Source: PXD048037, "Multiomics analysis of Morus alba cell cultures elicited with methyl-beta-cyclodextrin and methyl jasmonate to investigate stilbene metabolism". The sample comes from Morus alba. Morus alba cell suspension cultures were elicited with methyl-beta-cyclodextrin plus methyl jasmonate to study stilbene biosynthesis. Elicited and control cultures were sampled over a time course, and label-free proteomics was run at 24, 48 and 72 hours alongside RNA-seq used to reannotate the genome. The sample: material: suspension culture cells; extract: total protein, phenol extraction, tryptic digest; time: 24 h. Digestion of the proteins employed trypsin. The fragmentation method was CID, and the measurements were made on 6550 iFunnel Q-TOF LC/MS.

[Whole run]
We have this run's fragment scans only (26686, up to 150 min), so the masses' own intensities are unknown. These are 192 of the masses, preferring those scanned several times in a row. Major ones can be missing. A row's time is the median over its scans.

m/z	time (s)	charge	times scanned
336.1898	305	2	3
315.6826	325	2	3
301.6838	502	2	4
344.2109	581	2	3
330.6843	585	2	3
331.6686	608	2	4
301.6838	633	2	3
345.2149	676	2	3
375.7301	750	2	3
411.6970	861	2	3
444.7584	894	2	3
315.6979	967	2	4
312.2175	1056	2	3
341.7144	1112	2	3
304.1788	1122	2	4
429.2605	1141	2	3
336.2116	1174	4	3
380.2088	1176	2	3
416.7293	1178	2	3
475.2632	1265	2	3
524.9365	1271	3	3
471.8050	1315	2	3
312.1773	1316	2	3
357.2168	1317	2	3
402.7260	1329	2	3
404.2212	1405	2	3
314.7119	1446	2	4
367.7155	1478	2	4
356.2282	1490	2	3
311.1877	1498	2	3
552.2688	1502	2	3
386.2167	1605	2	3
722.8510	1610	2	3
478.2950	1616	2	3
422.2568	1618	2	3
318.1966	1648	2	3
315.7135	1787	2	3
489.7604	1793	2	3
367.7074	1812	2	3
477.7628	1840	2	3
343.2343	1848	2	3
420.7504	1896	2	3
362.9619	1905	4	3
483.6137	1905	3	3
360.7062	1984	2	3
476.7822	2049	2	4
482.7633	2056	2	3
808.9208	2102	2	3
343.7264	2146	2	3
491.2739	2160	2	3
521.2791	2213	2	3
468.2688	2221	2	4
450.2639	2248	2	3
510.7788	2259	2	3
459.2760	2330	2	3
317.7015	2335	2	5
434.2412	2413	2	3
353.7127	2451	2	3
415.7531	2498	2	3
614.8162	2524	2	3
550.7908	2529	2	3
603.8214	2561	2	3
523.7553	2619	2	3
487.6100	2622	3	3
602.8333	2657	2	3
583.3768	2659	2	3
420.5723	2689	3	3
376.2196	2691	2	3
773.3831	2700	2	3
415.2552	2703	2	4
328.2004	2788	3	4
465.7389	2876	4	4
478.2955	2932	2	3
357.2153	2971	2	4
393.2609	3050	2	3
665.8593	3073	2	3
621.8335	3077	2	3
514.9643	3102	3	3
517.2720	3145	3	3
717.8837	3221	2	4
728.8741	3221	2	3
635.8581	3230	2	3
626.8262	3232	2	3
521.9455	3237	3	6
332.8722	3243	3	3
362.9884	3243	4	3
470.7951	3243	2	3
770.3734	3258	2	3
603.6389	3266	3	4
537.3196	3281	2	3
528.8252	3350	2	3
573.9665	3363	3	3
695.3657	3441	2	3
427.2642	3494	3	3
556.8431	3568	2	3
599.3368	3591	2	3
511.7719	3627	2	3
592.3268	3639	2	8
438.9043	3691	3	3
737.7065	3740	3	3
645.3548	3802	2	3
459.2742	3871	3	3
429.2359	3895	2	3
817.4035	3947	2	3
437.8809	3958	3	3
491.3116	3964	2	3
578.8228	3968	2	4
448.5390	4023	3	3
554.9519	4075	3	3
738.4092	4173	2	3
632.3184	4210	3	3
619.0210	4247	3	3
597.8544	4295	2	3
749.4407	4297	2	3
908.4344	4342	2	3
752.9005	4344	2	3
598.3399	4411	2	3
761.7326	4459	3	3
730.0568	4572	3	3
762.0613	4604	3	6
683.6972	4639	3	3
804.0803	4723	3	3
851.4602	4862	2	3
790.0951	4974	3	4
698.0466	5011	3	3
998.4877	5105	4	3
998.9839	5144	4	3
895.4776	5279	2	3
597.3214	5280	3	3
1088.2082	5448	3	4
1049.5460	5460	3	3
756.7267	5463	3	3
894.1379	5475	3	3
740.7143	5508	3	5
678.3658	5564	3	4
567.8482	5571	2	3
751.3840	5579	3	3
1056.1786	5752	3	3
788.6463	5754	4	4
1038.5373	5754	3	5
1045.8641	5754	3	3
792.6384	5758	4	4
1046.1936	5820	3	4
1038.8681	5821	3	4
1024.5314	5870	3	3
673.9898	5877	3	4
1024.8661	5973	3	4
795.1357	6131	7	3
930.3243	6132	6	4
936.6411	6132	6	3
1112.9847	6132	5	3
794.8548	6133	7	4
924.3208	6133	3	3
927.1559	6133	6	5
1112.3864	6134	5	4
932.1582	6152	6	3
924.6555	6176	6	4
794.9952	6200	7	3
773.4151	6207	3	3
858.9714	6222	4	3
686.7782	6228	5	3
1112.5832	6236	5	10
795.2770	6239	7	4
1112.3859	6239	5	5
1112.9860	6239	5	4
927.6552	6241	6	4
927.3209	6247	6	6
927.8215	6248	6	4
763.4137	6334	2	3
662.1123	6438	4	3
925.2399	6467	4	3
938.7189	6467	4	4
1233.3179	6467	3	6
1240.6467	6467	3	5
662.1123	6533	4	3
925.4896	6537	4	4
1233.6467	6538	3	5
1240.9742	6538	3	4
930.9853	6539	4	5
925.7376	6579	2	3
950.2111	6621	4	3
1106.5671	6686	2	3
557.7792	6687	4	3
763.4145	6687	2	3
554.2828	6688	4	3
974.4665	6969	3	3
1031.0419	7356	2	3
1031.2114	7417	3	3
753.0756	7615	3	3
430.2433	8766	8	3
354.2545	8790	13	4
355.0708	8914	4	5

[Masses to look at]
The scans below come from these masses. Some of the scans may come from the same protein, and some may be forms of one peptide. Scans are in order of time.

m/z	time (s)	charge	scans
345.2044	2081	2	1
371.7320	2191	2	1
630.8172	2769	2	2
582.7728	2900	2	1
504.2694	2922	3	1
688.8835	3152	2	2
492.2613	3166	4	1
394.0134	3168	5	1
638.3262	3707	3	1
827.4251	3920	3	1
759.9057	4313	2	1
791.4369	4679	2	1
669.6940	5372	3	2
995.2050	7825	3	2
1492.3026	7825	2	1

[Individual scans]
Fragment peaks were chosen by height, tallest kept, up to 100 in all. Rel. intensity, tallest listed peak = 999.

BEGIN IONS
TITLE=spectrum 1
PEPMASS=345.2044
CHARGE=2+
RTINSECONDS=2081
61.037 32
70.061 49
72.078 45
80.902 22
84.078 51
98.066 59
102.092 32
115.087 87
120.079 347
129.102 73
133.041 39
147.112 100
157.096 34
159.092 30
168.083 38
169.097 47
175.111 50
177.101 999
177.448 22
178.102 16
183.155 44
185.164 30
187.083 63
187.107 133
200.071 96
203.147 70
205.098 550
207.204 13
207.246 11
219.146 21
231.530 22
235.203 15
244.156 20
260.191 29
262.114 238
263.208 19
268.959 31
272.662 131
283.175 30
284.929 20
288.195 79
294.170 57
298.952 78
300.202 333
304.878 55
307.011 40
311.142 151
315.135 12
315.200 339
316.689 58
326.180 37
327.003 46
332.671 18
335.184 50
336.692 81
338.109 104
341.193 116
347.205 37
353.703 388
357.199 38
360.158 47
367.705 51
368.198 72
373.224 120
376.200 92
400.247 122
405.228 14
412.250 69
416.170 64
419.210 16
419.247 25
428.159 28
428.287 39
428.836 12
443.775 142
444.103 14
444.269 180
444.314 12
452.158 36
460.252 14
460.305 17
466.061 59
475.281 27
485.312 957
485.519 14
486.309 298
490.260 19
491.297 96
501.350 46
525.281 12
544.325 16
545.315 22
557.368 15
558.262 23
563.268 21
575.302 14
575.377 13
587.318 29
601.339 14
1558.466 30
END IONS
Matched peaks: {"120.079": "immonium F", "129.102": "y1-H2O", "147.112": "y1", "169.097": "PA internal", "177.101": "a2", "187.083": "b2-H2O", "205.098": "b2", "262.114": "b3", "315.200": "y3", "316.689": "y6²⁺", "336.692": "parent-NH3²⁺", "357.199": "b4-H2O", "428.287": "y4", "485.312": "y5", "525.281": "b6-H2O"}
Peptide candidates:
- GFGLPAK - 95%

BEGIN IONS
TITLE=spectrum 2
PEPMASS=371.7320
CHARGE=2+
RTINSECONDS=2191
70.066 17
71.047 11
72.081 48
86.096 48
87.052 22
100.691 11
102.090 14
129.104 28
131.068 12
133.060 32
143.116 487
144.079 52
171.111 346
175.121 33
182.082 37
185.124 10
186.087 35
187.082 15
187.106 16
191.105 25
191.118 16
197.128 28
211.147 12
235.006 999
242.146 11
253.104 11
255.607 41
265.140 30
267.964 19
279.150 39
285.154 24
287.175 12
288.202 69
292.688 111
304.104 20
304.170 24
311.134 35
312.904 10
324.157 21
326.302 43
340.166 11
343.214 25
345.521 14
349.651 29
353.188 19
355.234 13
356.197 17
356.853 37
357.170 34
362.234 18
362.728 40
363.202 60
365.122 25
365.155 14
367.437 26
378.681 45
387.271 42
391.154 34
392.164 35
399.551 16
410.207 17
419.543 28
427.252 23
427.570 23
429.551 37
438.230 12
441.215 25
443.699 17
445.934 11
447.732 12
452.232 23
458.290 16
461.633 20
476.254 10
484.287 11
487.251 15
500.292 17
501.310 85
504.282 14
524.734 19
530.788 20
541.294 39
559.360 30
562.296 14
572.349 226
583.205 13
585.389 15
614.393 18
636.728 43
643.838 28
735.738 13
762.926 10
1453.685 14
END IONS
Matched peaks: {"72.081": "immonium V", "86.096": "immonium L/I", "143.116": "a2", "171.111": "b2", "175.121": "y1", "242.146": "b3", "356.197": "b4", "362.728": "parent-H2O²⁺", "387.271": "y3", "484.287": "y4-NH3", "501.310": "y4", "572.349": "y5"}
Peptide candidates:
- VAANLVR - 35%
- GIANVLR - 25%
Different peptides fit this precursor.

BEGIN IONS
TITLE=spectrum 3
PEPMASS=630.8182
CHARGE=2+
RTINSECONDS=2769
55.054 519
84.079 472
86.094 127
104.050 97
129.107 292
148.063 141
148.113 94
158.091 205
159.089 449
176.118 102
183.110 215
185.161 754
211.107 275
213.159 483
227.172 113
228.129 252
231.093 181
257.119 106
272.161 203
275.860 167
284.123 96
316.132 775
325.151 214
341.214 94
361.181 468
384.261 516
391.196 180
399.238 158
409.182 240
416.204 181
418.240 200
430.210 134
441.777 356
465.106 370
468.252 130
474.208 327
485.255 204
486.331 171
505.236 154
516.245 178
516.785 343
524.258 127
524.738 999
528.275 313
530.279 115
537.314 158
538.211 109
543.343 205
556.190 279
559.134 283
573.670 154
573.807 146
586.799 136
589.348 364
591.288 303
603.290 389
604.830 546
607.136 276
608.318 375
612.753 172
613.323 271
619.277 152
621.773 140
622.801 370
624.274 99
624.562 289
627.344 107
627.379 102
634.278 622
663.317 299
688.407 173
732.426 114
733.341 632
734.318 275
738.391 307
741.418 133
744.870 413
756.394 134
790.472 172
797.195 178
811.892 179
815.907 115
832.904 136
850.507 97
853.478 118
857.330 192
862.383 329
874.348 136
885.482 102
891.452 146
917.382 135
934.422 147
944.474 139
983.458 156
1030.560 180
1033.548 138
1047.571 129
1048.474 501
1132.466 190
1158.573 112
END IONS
Matched peaks: {"86.094": "immonium L/I", "158.091": "y1-NH3", "159.089": "immonium W", "185.161": "a2", "213.159": "b2", "361.181": "y3", "399.238": "b3", "430.210": "y4-H2O", "505.236": "y5", "524.738": "y9²⁺", "528.275": "b4", "627.344": "b5", "634.278": "y6", "733.341": "y7", "738.391": "b6-H2O", "756.394": "b6", "862.383": "y8", "1048.474": "y9"}
Peptide candidates:
- LVWEVEGSGER - 99%

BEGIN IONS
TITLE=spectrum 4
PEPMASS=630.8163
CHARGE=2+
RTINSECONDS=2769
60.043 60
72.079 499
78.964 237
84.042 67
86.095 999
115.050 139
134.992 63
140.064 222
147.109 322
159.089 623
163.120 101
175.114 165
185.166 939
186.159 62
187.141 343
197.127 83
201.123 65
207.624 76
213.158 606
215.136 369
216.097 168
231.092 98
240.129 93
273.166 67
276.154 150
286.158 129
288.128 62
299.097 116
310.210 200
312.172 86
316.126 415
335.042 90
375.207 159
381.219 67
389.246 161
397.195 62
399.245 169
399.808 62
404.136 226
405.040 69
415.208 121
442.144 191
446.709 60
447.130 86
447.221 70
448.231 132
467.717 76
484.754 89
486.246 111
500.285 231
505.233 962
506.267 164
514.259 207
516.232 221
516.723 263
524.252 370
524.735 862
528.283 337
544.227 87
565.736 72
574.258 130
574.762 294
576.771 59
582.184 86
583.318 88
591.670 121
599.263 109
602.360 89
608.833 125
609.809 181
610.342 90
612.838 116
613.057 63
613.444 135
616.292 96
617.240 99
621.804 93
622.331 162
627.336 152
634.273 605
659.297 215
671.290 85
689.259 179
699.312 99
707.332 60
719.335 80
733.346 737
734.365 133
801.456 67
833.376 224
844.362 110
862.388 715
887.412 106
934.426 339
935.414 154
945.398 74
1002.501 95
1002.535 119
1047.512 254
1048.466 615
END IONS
Same precursor as scan 3 and at about the same time. The peaks in common include that scan's b3, b4, y5, y6, y7, y8, y9 and y9²⁺.
Matched peaks: {"72.079": "immonium V", "86.095": "immonium L/I", "159.089": "immonium W", "185.166": "a2", "213.158": "b2", "316.126": "WE internal", "399.245": "b3", "500.285": "a4", "505.233": "y5", "516.232": "y9-NH3²⁺", "524.735": "y9²⁺", "528.283": "b4", "617.240": "y6-NH3", "621.804": "parent-H2O²⁺", "634.273": "y6", "733.346": "y7", "862.388": "y8", "1048.466": "y9"}
Peptide candidates:
- LVWEVEGSGER - 99%

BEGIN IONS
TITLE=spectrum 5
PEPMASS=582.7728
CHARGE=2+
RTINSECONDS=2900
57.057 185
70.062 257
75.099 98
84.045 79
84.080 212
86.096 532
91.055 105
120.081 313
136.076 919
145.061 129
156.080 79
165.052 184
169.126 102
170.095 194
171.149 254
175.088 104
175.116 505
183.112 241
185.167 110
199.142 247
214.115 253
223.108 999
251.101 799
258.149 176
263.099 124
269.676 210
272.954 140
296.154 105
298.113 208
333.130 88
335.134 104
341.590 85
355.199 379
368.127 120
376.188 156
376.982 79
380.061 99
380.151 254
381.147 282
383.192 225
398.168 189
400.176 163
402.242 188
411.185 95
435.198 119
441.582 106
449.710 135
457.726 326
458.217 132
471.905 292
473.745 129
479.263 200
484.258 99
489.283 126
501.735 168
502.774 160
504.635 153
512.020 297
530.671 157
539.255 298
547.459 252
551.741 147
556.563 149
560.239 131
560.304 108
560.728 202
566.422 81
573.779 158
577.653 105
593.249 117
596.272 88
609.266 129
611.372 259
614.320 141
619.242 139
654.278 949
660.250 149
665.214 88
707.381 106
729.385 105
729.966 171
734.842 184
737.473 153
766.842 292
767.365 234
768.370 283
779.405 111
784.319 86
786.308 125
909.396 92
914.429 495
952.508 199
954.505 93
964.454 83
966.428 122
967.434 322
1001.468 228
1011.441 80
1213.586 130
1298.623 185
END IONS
Matched peaks: {"86.096": "immonium L/I", "120.081": "immonium F", "136.076": "immonium Y", "175.116": "y1", "223.108": "a2", "251.101": "b2", "380.151": "b3-H2O", "398.168": "b3", "457.726": "y7²⁺", "539.255": "y4", "654.278": "y5", "767.365": "y6", "914.429": "y7", "1001.468": "y8"}
Peptide candidates:
- YSFLDNYSR - 99%

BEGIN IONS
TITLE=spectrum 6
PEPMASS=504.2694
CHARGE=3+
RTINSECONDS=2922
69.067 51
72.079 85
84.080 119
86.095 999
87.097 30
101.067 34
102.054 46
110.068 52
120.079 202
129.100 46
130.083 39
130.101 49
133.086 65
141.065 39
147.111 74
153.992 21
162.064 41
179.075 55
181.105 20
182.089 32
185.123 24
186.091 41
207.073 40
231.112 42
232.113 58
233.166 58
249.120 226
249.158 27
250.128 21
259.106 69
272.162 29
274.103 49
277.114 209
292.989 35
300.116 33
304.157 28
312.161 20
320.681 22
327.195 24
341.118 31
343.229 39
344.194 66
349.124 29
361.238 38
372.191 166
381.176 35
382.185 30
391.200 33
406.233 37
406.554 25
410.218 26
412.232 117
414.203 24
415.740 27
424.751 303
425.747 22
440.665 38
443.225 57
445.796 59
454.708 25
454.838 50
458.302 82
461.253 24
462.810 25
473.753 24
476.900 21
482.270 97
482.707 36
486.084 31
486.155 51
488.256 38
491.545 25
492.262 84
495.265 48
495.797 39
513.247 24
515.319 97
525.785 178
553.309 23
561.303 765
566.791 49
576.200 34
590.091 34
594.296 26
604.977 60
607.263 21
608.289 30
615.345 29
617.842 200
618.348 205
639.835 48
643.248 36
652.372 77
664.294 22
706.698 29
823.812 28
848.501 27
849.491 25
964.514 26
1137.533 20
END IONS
Matched peaks: {"72.079": "immonium V", "84.080": "immonium K-NH3", "86.095": "immonium L/I", "87.097": "immonium L/I+i", "102.054": "a1", "110.068": "immonium H", "120.079": "immonium F", "147.111": "y1", "249.120": "a2", "249.158": "y5-H2O²⁺", "259.106": "b2-H2O", "272.162": "IAS internal", "274.103": "ASD internal", "277.114": "b2", "343.229": "y3-H2O", "361.238": "y3", "372.191": "b3-H2O", "412.232": "y12³⁺", "415.740": "y8-H2O²⁺", "424.751": "y8²⁺", "443.225": "b4-H2O", "458.302": "y4", "461.253": "y13³⁺", "473.753": "y9-NH3²⁺", "482.270": "y9²⁺", "515.319": "y5", "525.785": "y10²⁺", "561.303": "y11²⁺", "617.842": "y12²⁺", "618.348": "y12²⁺+i", "652.372": "y6", "848.501": "y8"}
Peptide candidates:
- EFIASDPVHGPTLK - 99%

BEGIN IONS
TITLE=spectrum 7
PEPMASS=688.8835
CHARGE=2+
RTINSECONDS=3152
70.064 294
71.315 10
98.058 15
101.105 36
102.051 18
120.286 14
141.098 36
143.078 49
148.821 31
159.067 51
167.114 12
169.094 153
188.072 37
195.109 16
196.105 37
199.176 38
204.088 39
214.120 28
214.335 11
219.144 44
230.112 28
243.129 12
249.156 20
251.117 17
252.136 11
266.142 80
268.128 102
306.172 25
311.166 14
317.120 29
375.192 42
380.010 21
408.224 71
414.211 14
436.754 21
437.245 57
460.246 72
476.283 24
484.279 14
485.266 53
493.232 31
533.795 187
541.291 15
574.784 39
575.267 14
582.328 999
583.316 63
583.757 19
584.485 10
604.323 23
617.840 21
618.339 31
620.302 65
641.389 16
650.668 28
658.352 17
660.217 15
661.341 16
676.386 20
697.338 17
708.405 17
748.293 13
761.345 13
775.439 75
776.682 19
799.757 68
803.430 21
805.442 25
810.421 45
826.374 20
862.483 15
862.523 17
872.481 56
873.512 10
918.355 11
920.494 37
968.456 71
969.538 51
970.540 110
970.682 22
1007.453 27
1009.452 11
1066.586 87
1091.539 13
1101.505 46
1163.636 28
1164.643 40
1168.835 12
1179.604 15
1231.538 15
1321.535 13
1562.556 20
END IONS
Matched peaks: {"70.064": "immonium P", "101.105": "immonium K", "196.105": "b3-H2O", "214.120": "b3", "311.166": "b4", "408.224": "b5", "436.754": "y8²⁺", "485.266": "y9²⁺", "533.795": "y10²⁺", "582.328": "y11²⁺", "617.840": "y12²⁺", "618.339": "y12²⁺+i", "661.341": "y6-NH3", "775.439": "y7", "872.481": "y8", "969.538": "y9", "1066.586": "y10", "1163.636": "y11", "1164.643": "y11+i"}
Peptide candidates:
- AAAPPPPPAVFVDK - 85%

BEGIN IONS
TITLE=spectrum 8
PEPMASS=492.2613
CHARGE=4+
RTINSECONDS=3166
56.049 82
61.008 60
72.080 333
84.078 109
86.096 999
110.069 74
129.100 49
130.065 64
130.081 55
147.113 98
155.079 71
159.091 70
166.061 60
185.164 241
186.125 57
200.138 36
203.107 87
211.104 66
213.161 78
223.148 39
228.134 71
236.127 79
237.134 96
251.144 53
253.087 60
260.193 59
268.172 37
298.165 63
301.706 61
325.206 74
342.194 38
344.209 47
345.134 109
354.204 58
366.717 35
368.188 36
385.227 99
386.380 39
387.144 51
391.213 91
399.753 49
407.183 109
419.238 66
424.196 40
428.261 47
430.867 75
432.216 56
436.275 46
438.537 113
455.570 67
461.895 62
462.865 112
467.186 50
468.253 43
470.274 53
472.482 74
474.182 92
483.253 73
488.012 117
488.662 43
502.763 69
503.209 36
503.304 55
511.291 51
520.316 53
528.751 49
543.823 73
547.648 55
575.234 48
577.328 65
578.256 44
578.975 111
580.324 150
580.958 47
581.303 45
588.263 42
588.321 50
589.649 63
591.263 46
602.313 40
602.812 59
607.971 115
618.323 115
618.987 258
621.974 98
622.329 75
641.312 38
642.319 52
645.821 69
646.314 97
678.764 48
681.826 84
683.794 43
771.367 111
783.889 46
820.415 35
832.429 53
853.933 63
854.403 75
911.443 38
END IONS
Matched peaks: {"72.080": "immonium V", "86.096": "immonium L/I", "110.069": "immonium H", "147.113": "y1", "159.091": "immonium W", "200.138": "a2", "211.104": "b2-NH3", "228.134": "b2", "260.193": "y2", "455.570": "b12³⁺", "488.012": "parent-NH3⁴⁺", "503.304": "y4", "528.751": "y9²⁺", "618.323": "y16³⁺", "645.821": "y11²⁺", "820.415": "y14²⁺", "832.429": "y7", "853.933": "b15²⁺"}
Peptide candidates:
- INVHLVPHSHDDVGWLK - 90%
- LNVHLVPHSHDDVGWLK - 5%
I/L variants: identical fragment masses.

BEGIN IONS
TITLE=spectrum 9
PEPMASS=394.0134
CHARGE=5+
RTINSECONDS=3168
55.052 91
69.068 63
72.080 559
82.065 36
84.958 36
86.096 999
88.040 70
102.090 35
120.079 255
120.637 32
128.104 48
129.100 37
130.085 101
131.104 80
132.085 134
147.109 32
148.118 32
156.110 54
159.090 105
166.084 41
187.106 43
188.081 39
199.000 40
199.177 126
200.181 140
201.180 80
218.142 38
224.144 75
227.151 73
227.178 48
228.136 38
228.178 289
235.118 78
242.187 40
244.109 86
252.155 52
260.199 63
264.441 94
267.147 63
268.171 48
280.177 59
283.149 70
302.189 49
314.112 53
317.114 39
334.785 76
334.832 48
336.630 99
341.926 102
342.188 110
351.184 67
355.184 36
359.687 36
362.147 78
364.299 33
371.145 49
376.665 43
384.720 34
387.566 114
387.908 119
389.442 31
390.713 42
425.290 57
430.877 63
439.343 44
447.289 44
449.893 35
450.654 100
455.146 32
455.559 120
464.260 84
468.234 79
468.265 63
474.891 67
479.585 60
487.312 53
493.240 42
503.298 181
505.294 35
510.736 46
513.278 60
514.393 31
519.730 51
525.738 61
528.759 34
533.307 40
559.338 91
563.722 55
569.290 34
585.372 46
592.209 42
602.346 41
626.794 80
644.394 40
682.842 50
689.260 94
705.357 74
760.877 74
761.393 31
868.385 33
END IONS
The same neutral mass as scan 8, at another charge and at about the same time. The peaks in common include scan 8's b2, b12³⁺, y2, y4 and y9²⁺.
Matched peaks: {"72.080": "immonium V", "86.096": "immonium L/I", "88.040": "immonium D", "130.085": "y1-NH3", "159.090": "immonium W", "228.136": "b2", "242.187": "y2-H2O", "252.155": "y4²⁺", "260.199": "y2", "280.177": "b5-H2O²⁺", "430.877": "y11³⁺", "455.559": "b12³⁺", "464.260": "b4", "503.298": "y4", "528.759": "y9²⁺", "559.338": "b5-H2O", "682.842": "b12²⁺", "689.260": "PHSHDD internal", "760.877": "b14²⁺"}
Peptide candidates:
- INVHLVPHSHDDVGWLK - 85%
- LNVHLVPHSHDDVGWLK - 5%
I/L variants: identical fragment masses.

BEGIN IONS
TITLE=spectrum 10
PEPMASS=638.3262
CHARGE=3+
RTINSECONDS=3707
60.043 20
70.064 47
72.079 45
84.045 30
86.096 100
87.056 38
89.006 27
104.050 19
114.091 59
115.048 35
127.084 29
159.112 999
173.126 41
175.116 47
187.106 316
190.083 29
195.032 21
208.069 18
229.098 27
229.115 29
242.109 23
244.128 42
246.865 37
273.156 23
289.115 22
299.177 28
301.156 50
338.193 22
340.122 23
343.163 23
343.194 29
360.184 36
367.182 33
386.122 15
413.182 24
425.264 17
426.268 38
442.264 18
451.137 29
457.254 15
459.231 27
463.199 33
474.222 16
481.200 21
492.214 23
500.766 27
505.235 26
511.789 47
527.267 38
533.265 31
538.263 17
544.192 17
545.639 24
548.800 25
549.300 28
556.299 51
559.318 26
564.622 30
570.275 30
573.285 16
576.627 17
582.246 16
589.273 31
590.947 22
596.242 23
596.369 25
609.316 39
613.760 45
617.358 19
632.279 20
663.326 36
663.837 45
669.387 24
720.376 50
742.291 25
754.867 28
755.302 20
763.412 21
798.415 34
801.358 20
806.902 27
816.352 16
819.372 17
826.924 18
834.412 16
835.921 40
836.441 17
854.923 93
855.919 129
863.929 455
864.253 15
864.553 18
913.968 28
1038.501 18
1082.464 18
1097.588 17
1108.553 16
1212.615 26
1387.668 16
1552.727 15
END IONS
Matched peaks: {"60.043": "immonium S", "72.079": "immonium V", "84.045": "immonium E-H2O", "86.096": "immonium L/I", "87.056": "immonium N", "104.050": "immonium M", "159.112": "a2", "175.116": "y1", "187.106": "b2", "244.128": "b3", "273.156": "a4", "289.115": "GGSS internal", "301.156": "b4", "343.163": "LND internal", "425.264": "y3", "548.800": "y9²⁺", "549.300": "y9²⁺+i", "556.299": "y4", "663.326": "y11²⁺", "669.387": "y5", "754.867": "y13-NH3²⁺", "798.415": "y6", "806.902": "y14²⁺", "854.923": "y16-H2O²⁺", "863.929": "y16²⁺"}
Peptide candidates:
- SVGGSSLNDGQIELMLHR - 99%

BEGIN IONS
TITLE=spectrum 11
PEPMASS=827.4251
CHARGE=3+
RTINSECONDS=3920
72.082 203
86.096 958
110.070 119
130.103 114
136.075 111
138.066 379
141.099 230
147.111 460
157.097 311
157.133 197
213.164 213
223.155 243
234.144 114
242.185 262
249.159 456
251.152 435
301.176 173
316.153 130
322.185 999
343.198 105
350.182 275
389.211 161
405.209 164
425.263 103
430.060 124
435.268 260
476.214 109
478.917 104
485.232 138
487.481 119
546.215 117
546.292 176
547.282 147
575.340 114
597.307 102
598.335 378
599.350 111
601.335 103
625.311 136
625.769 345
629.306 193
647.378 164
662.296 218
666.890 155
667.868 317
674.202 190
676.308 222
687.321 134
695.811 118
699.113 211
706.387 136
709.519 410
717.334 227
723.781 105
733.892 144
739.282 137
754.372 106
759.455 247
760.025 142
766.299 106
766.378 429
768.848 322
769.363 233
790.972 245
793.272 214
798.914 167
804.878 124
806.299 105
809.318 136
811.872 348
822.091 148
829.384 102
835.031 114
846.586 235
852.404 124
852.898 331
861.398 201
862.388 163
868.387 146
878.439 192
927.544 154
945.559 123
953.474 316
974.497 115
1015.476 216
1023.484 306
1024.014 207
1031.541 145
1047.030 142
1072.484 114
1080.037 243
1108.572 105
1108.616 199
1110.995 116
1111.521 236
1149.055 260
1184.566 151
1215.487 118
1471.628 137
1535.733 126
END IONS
Matched peaks: {"72.082": "immonium V", "86.096": "immonium L/I", "110.070": "immonium H", "136.075": "immonium Y", "147.111": "y1", "157.133": "a2", "242.185": "y2-H2O", "322.185": "b3", "435.268": "b4", "546.292": "y10-NH3²⁺", "575.340": "y5", "598.335": "b5", "629.306": "b11²⁺", "667.868": "y12-NH3²⁺", "733.892": "y13²⁺", "759.455": "y7", "811.872": "b14²⁺", "852.404": "b15-H2O²⁺", "852.898": "b15-NH3²⁺", "861.398": "b15²⁺", "927.544": "y9-H2O", "945.559": "y9", "953.474": "b17²⁺", "1023.484": "y18²⁺", "1080.037": "y19²⁺", "1108.616": "y10"}
Peptide candidates:
- LAHLYETGEDKDYSVLASVELK - 99%

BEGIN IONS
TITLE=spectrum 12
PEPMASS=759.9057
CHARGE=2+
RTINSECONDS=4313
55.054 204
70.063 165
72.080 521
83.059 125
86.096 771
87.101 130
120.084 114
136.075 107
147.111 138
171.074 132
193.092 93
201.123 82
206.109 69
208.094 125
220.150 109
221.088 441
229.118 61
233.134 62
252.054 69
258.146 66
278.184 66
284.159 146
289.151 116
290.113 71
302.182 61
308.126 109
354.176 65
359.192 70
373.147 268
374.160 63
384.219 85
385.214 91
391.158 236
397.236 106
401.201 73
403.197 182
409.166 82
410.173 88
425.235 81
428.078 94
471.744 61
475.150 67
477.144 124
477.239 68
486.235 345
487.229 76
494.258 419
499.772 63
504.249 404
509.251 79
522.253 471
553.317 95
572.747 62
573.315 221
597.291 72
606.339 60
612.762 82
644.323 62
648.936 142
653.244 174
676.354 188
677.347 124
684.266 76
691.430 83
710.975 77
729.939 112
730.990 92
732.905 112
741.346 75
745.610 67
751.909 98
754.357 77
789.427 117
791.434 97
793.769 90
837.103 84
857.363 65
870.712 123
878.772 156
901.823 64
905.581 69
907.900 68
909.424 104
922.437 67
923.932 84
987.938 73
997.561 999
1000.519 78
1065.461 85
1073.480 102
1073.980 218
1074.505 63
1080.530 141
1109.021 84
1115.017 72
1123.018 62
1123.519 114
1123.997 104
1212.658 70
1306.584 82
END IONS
Matched peaks: none made
Peptide candidates: not identified

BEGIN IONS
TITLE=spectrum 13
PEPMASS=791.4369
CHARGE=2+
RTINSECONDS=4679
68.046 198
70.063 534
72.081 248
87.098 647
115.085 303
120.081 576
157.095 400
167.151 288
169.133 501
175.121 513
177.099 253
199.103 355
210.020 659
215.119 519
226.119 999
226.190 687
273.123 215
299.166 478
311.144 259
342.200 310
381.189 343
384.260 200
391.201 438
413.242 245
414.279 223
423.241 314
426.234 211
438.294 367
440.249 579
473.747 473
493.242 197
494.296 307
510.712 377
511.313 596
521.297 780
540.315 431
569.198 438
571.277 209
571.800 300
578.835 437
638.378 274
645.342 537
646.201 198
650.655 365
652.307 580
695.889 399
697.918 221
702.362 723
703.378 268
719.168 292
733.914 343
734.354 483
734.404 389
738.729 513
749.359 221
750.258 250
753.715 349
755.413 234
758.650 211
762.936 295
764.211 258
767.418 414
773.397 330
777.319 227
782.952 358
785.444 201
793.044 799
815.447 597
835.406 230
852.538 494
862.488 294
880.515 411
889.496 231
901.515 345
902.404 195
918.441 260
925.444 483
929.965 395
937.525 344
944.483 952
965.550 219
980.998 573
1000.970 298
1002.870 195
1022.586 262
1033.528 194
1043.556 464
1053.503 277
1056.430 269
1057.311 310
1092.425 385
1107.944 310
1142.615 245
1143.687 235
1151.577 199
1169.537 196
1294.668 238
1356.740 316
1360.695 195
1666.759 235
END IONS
Matched peaks: {"70.063": "immonium P", "72.081": "immonium V", "175.121": "y1", "226.119": "b2", "299.166": "a3", "342.200": "VEL internal", "440.249": "b4", "638.378": "b6", "645.342": "y5", "702.362": "y6", "733.914": "y13-H2O²⁺", "734.404": "y13-NH3²⁺", "767.418": "b7", "815.447": "y7", "862.488": "b8-H2O", "880.515": "b8", "937.525": "b9", "944.483": "y8", "1043.556": "y9", "1142.615": "y10", "1294.668": "b12", "1356.740": "y12"}
Peptide candidates:
- PQTLVVELGPMEIR - 99%

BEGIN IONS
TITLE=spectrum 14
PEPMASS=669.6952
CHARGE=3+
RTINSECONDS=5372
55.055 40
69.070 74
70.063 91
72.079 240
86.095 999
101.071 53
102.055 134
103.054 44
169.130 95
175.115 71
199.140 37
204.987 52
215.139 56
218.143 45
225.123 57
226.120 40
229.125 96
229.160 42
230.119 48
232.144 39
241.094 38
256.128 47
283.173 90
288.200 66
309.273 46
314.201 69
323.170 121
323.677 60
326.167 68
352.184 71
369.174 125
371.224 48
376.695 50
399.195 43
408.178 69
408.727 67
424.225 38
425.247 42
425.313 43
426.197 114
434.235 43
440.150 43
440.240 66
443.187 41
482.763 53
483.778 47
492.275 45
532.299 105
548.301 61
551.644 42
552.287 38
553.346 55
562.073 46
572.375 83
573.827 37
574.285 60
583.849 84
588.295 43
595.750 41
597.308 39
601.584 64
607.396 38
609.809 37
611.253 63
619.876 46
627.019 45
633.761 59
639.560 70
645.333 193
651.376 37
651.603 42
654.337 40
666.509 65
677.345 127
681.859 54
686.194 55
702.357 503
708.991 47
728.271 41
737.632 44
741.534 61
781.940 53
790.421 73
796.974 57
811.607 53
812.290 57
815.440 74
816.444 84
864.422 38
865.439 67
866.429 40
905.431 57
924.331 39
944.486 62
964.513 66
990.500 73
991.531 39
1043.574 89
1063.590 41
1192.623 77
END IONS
Compared with scan 13, this peptide measures about 425.20 Da heavier. The peaks in common include that scan's y5, y6, y7, y8 and y9. Shifted by that mass: scan 13's b4 to 865.439 (b9 here), b6 to 1063.590 (b11 here), b7 to 1192.623 (b12 here).
Matched peaks: {"70.063": "immonium P", "72.079": "immonium V", "86.095": "immonium L/I", "101.071": "immonium Q", "102.055": "immonium E", "288.200": "y2", "323.170": "y5²⁺", "369.174": "GPVD internal", "426.197": "b5", "645.333": "y5", "702.357": "y6", "815.440": "y7", "865.439": "b9", "944.486": "y8", "964.513": "b10", "1043.574": "y9", "1063.590": "b11", "1192.623": "b12"}
Peptide candidates:
- GGPVDPQTLVVELGPMEIR - 90%

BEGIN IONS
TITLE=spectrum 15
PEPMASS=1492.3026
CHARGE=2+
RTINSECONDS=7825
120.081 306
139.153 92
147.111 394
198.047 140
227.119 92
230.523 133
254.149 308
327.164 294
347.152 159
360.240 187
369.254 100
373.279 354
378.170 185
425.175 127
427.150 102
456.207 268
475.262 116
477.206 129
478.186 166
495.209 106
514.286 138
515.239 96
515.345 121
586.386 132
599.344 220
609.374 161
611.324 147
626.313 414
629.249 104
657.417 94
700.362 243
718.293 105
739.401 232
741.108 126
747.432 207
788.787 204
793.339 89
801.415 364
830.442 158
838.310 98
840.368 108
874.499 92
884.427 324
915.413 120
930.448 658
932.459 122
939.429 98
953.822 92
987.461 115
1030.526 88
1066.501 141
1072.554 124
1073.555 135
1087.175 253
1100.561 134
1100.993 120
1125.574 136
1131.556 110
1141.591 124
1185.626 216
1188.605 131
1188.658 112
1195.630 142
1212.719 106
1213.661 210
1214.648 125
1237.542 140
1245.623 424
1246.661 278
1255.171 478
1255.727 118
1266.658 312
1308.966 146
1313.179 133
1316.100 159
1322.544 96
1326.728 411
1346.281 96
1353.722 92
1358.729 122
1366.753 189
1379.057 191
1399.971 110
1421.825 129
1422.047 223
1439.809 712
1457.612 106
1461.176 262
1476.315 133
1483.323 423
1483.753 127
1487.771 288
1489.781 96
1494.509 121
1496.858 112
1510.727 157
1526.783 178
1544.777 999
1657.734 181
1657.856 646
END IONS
Matched peaks: {"120.081": "immonium F", "147.111": "y1", "327.164": "PQT internal", "373.279": "y3", "456.207": "PQTE internal", "475.262": "b4", "515.345": "y5", "586.386": "y6", "626.313": "PQTEGI internal", "700.362": "b6", "801.415": "b7", "930.448": "b8", "987.461": "b9", "1030.526": "y10", "1100.561": "b10", "1188.605": "y12", "1195.630": "b11-H2O", "1213.661": "b11", "1245.623": "y13", "1246.661": "y25-NH3²⁺", "1255.171": "y25²⁺", "1326.728": "b12", "1353.722": "y27-NH3²⁺", "1358.729": "y14", "1421.825": "b13-H2O", "1439.809": "b13", "1487.771": "y15", "1496.858": "b14", "1526.783": "y16-H2O", "1544.777": "y16", "1657.856": "y17"}
Peptide candidates:
- FLVDPQTEGIILIGEIGGTAEEDAAALIK - 99%

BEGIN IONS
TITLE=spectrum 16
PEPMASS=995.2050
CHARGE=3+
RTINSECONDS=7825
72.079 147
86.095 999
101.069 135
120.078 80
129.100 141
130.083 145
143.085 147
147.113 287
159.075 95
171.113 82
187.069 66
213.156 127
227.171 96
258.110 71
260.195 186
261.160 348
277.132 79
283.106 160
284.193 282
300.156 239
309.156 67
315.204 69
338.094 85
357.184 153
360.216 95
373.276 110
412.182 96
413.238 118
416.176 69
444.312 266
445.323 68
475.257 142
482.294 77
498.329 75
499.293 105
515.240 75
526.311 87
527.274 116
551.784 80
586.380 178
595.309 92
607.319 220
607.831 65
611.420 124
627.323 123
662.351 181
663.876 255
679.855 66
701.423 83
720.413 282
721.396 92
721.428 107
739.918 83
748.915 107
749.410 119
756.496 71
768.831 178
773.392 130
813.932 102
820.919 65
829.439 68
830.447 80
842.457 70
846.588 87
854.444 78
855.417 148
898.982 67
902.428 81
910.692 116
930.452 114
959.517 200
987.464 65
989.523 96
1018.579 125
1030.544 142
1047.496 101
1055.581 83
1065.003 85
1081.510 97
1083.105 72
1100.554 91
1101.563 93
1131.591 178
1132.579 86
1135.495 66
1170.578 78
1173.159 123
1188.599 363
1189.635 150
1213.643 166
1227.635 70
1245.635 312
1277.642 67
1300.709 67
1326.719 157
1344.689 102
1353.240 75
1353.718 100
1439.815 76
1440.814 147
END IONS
The same neutral mass as scan 15, in a different charge state and at about the same time. Shared peaks include scan 15's b11, b12, b13, y1, y3, y10, y12 and y13.
Matched peaks: {"72.079": "immonium V", "86.095": "immonium L/I", "120.078": "immonium F", "147.113": "y1", "159.075": "GT internal", "171.113": "GI internal", "258.110": "DAA internal", "260.195": "y2", "261.160": "b2", "300.156": "EGI internal", "373.276": "y3", "413.238": "EGII internal", "416.176": "QTEG internal", "444.312": "y4", "475.257": "b4", "498.329": "y5-NH3", "679.855": "y14²⁺", "701.423": "y7", "820.919": "y17-NH3²⁺", "829.439": "y17²⁺", "830.447": "y8", "930.452": "b8", "959.517": "y9", "987.464": "b9", "989.523": "parent-NH3³⁺", "1018.579": "y21-H2O²⁺", "1030.544": "y10", "1083.105": "y22-H2O²⁺", "1100.554": "b10", "1101.563": "b10+i", "1131.591": "y11", "1170.578": "y12-H2O", "1188.599": "y12", "1213.643": "b11", "1227.635": "y13-H2O", "1245.635": "y13", "1326.719": "b12", "1353.240": "y27-H2O²⁺", "1353.718": "y27-NH3²⁺", "1439.815": "b13"}
Peptide candidates:
- FLVDPQTEGIILIGEIGGTAEEDAAALIK - 99%

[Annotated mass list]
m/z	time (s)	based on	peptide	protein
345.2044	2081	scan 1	GFGLPAK	ER membrane protein complex subunit 7 beta-sandwich domain-containing protein (W9RLJ8)
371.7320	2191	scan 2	VAANLVR (only a guess)	Proteasome subunit beta (W9S9W3), if the peptide is right
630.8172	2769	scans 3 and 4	LVWEVEGSGER	alpha-mannosidase (W9R0T3)
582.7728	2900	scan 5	YSFLDNYSR	Succinate dehydrogenase subunit 6 (W9QTG2)
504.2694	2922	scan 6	EFIASDPVHGPTLK	Succinate dehydrogenase subunit 6 (W9QTG2)
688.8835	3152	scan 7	AAAPPPPPAVFVDK	Succinyl-CoA ligase [ADP-forming] subunit alpha-1 (W9QCM0)
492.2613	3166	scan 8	INVHLVPHSHDDVGWLK	alpha-mannosidase (W9R0T3)
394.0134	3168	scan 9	INVHLVPHSHDDVGWLK	alpha-mannosidase (W9R0T3)
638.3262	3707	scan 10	SVGGSSLNDGQIELMLHR	alpha-mannosidase (W9R0T3)
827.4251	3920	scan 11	LAHLYETGEDKDYSVLASVELK	alpha-mannosidase (W9R0T3)
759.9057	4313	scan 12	no label	-
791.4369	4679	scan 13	PQTLVVELGPMEIR	alpha-mannosidase (W9R0T3)
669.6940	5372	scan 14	GGPVDPQTLVVELGPMEIR	alpha-mannosidase (W9R0T3)
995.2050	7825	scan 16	FLVDPQTEGIILIGEIGGTAEEDAAALIK	Succinyl-CoA ligase [ADP-forming] subunit alpha-1 (W9QCM0)
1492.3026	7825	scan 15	FLVDPQTEGIILIGEIGGTAEEDAAALIK	Succinyl-CoA ligase [ADP-forming] subunit alpha-1 (W9QCM0)

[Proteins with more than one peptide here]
- Scans 3, 4, 8, 9, 10, 11, 13 and 14: 6 peptides of alpha-mannosidase (L484_008682, W9R0T3, Morus notabilis). These scans cover residues 32-48, 668-685, 793-814, 843-853 and 859-877 of its 891 residues.
- Scans 5 and 6: 2 peptides of Succinate dehydrogenase subunit 6 (L484_017143, W9QTG2, Morus notabilis). These scans cover residues 26-34 and 52-65 of its 150 residues.
- Scans 7, 15 and 16: 2 peptides of Succinyl-CoA ligase [ADP-forming] subunit alpha-1 (L484_007391, W9QCM0, Morus notabilis). These scans cover residues 33-46 and 235-263 of its 273 residues.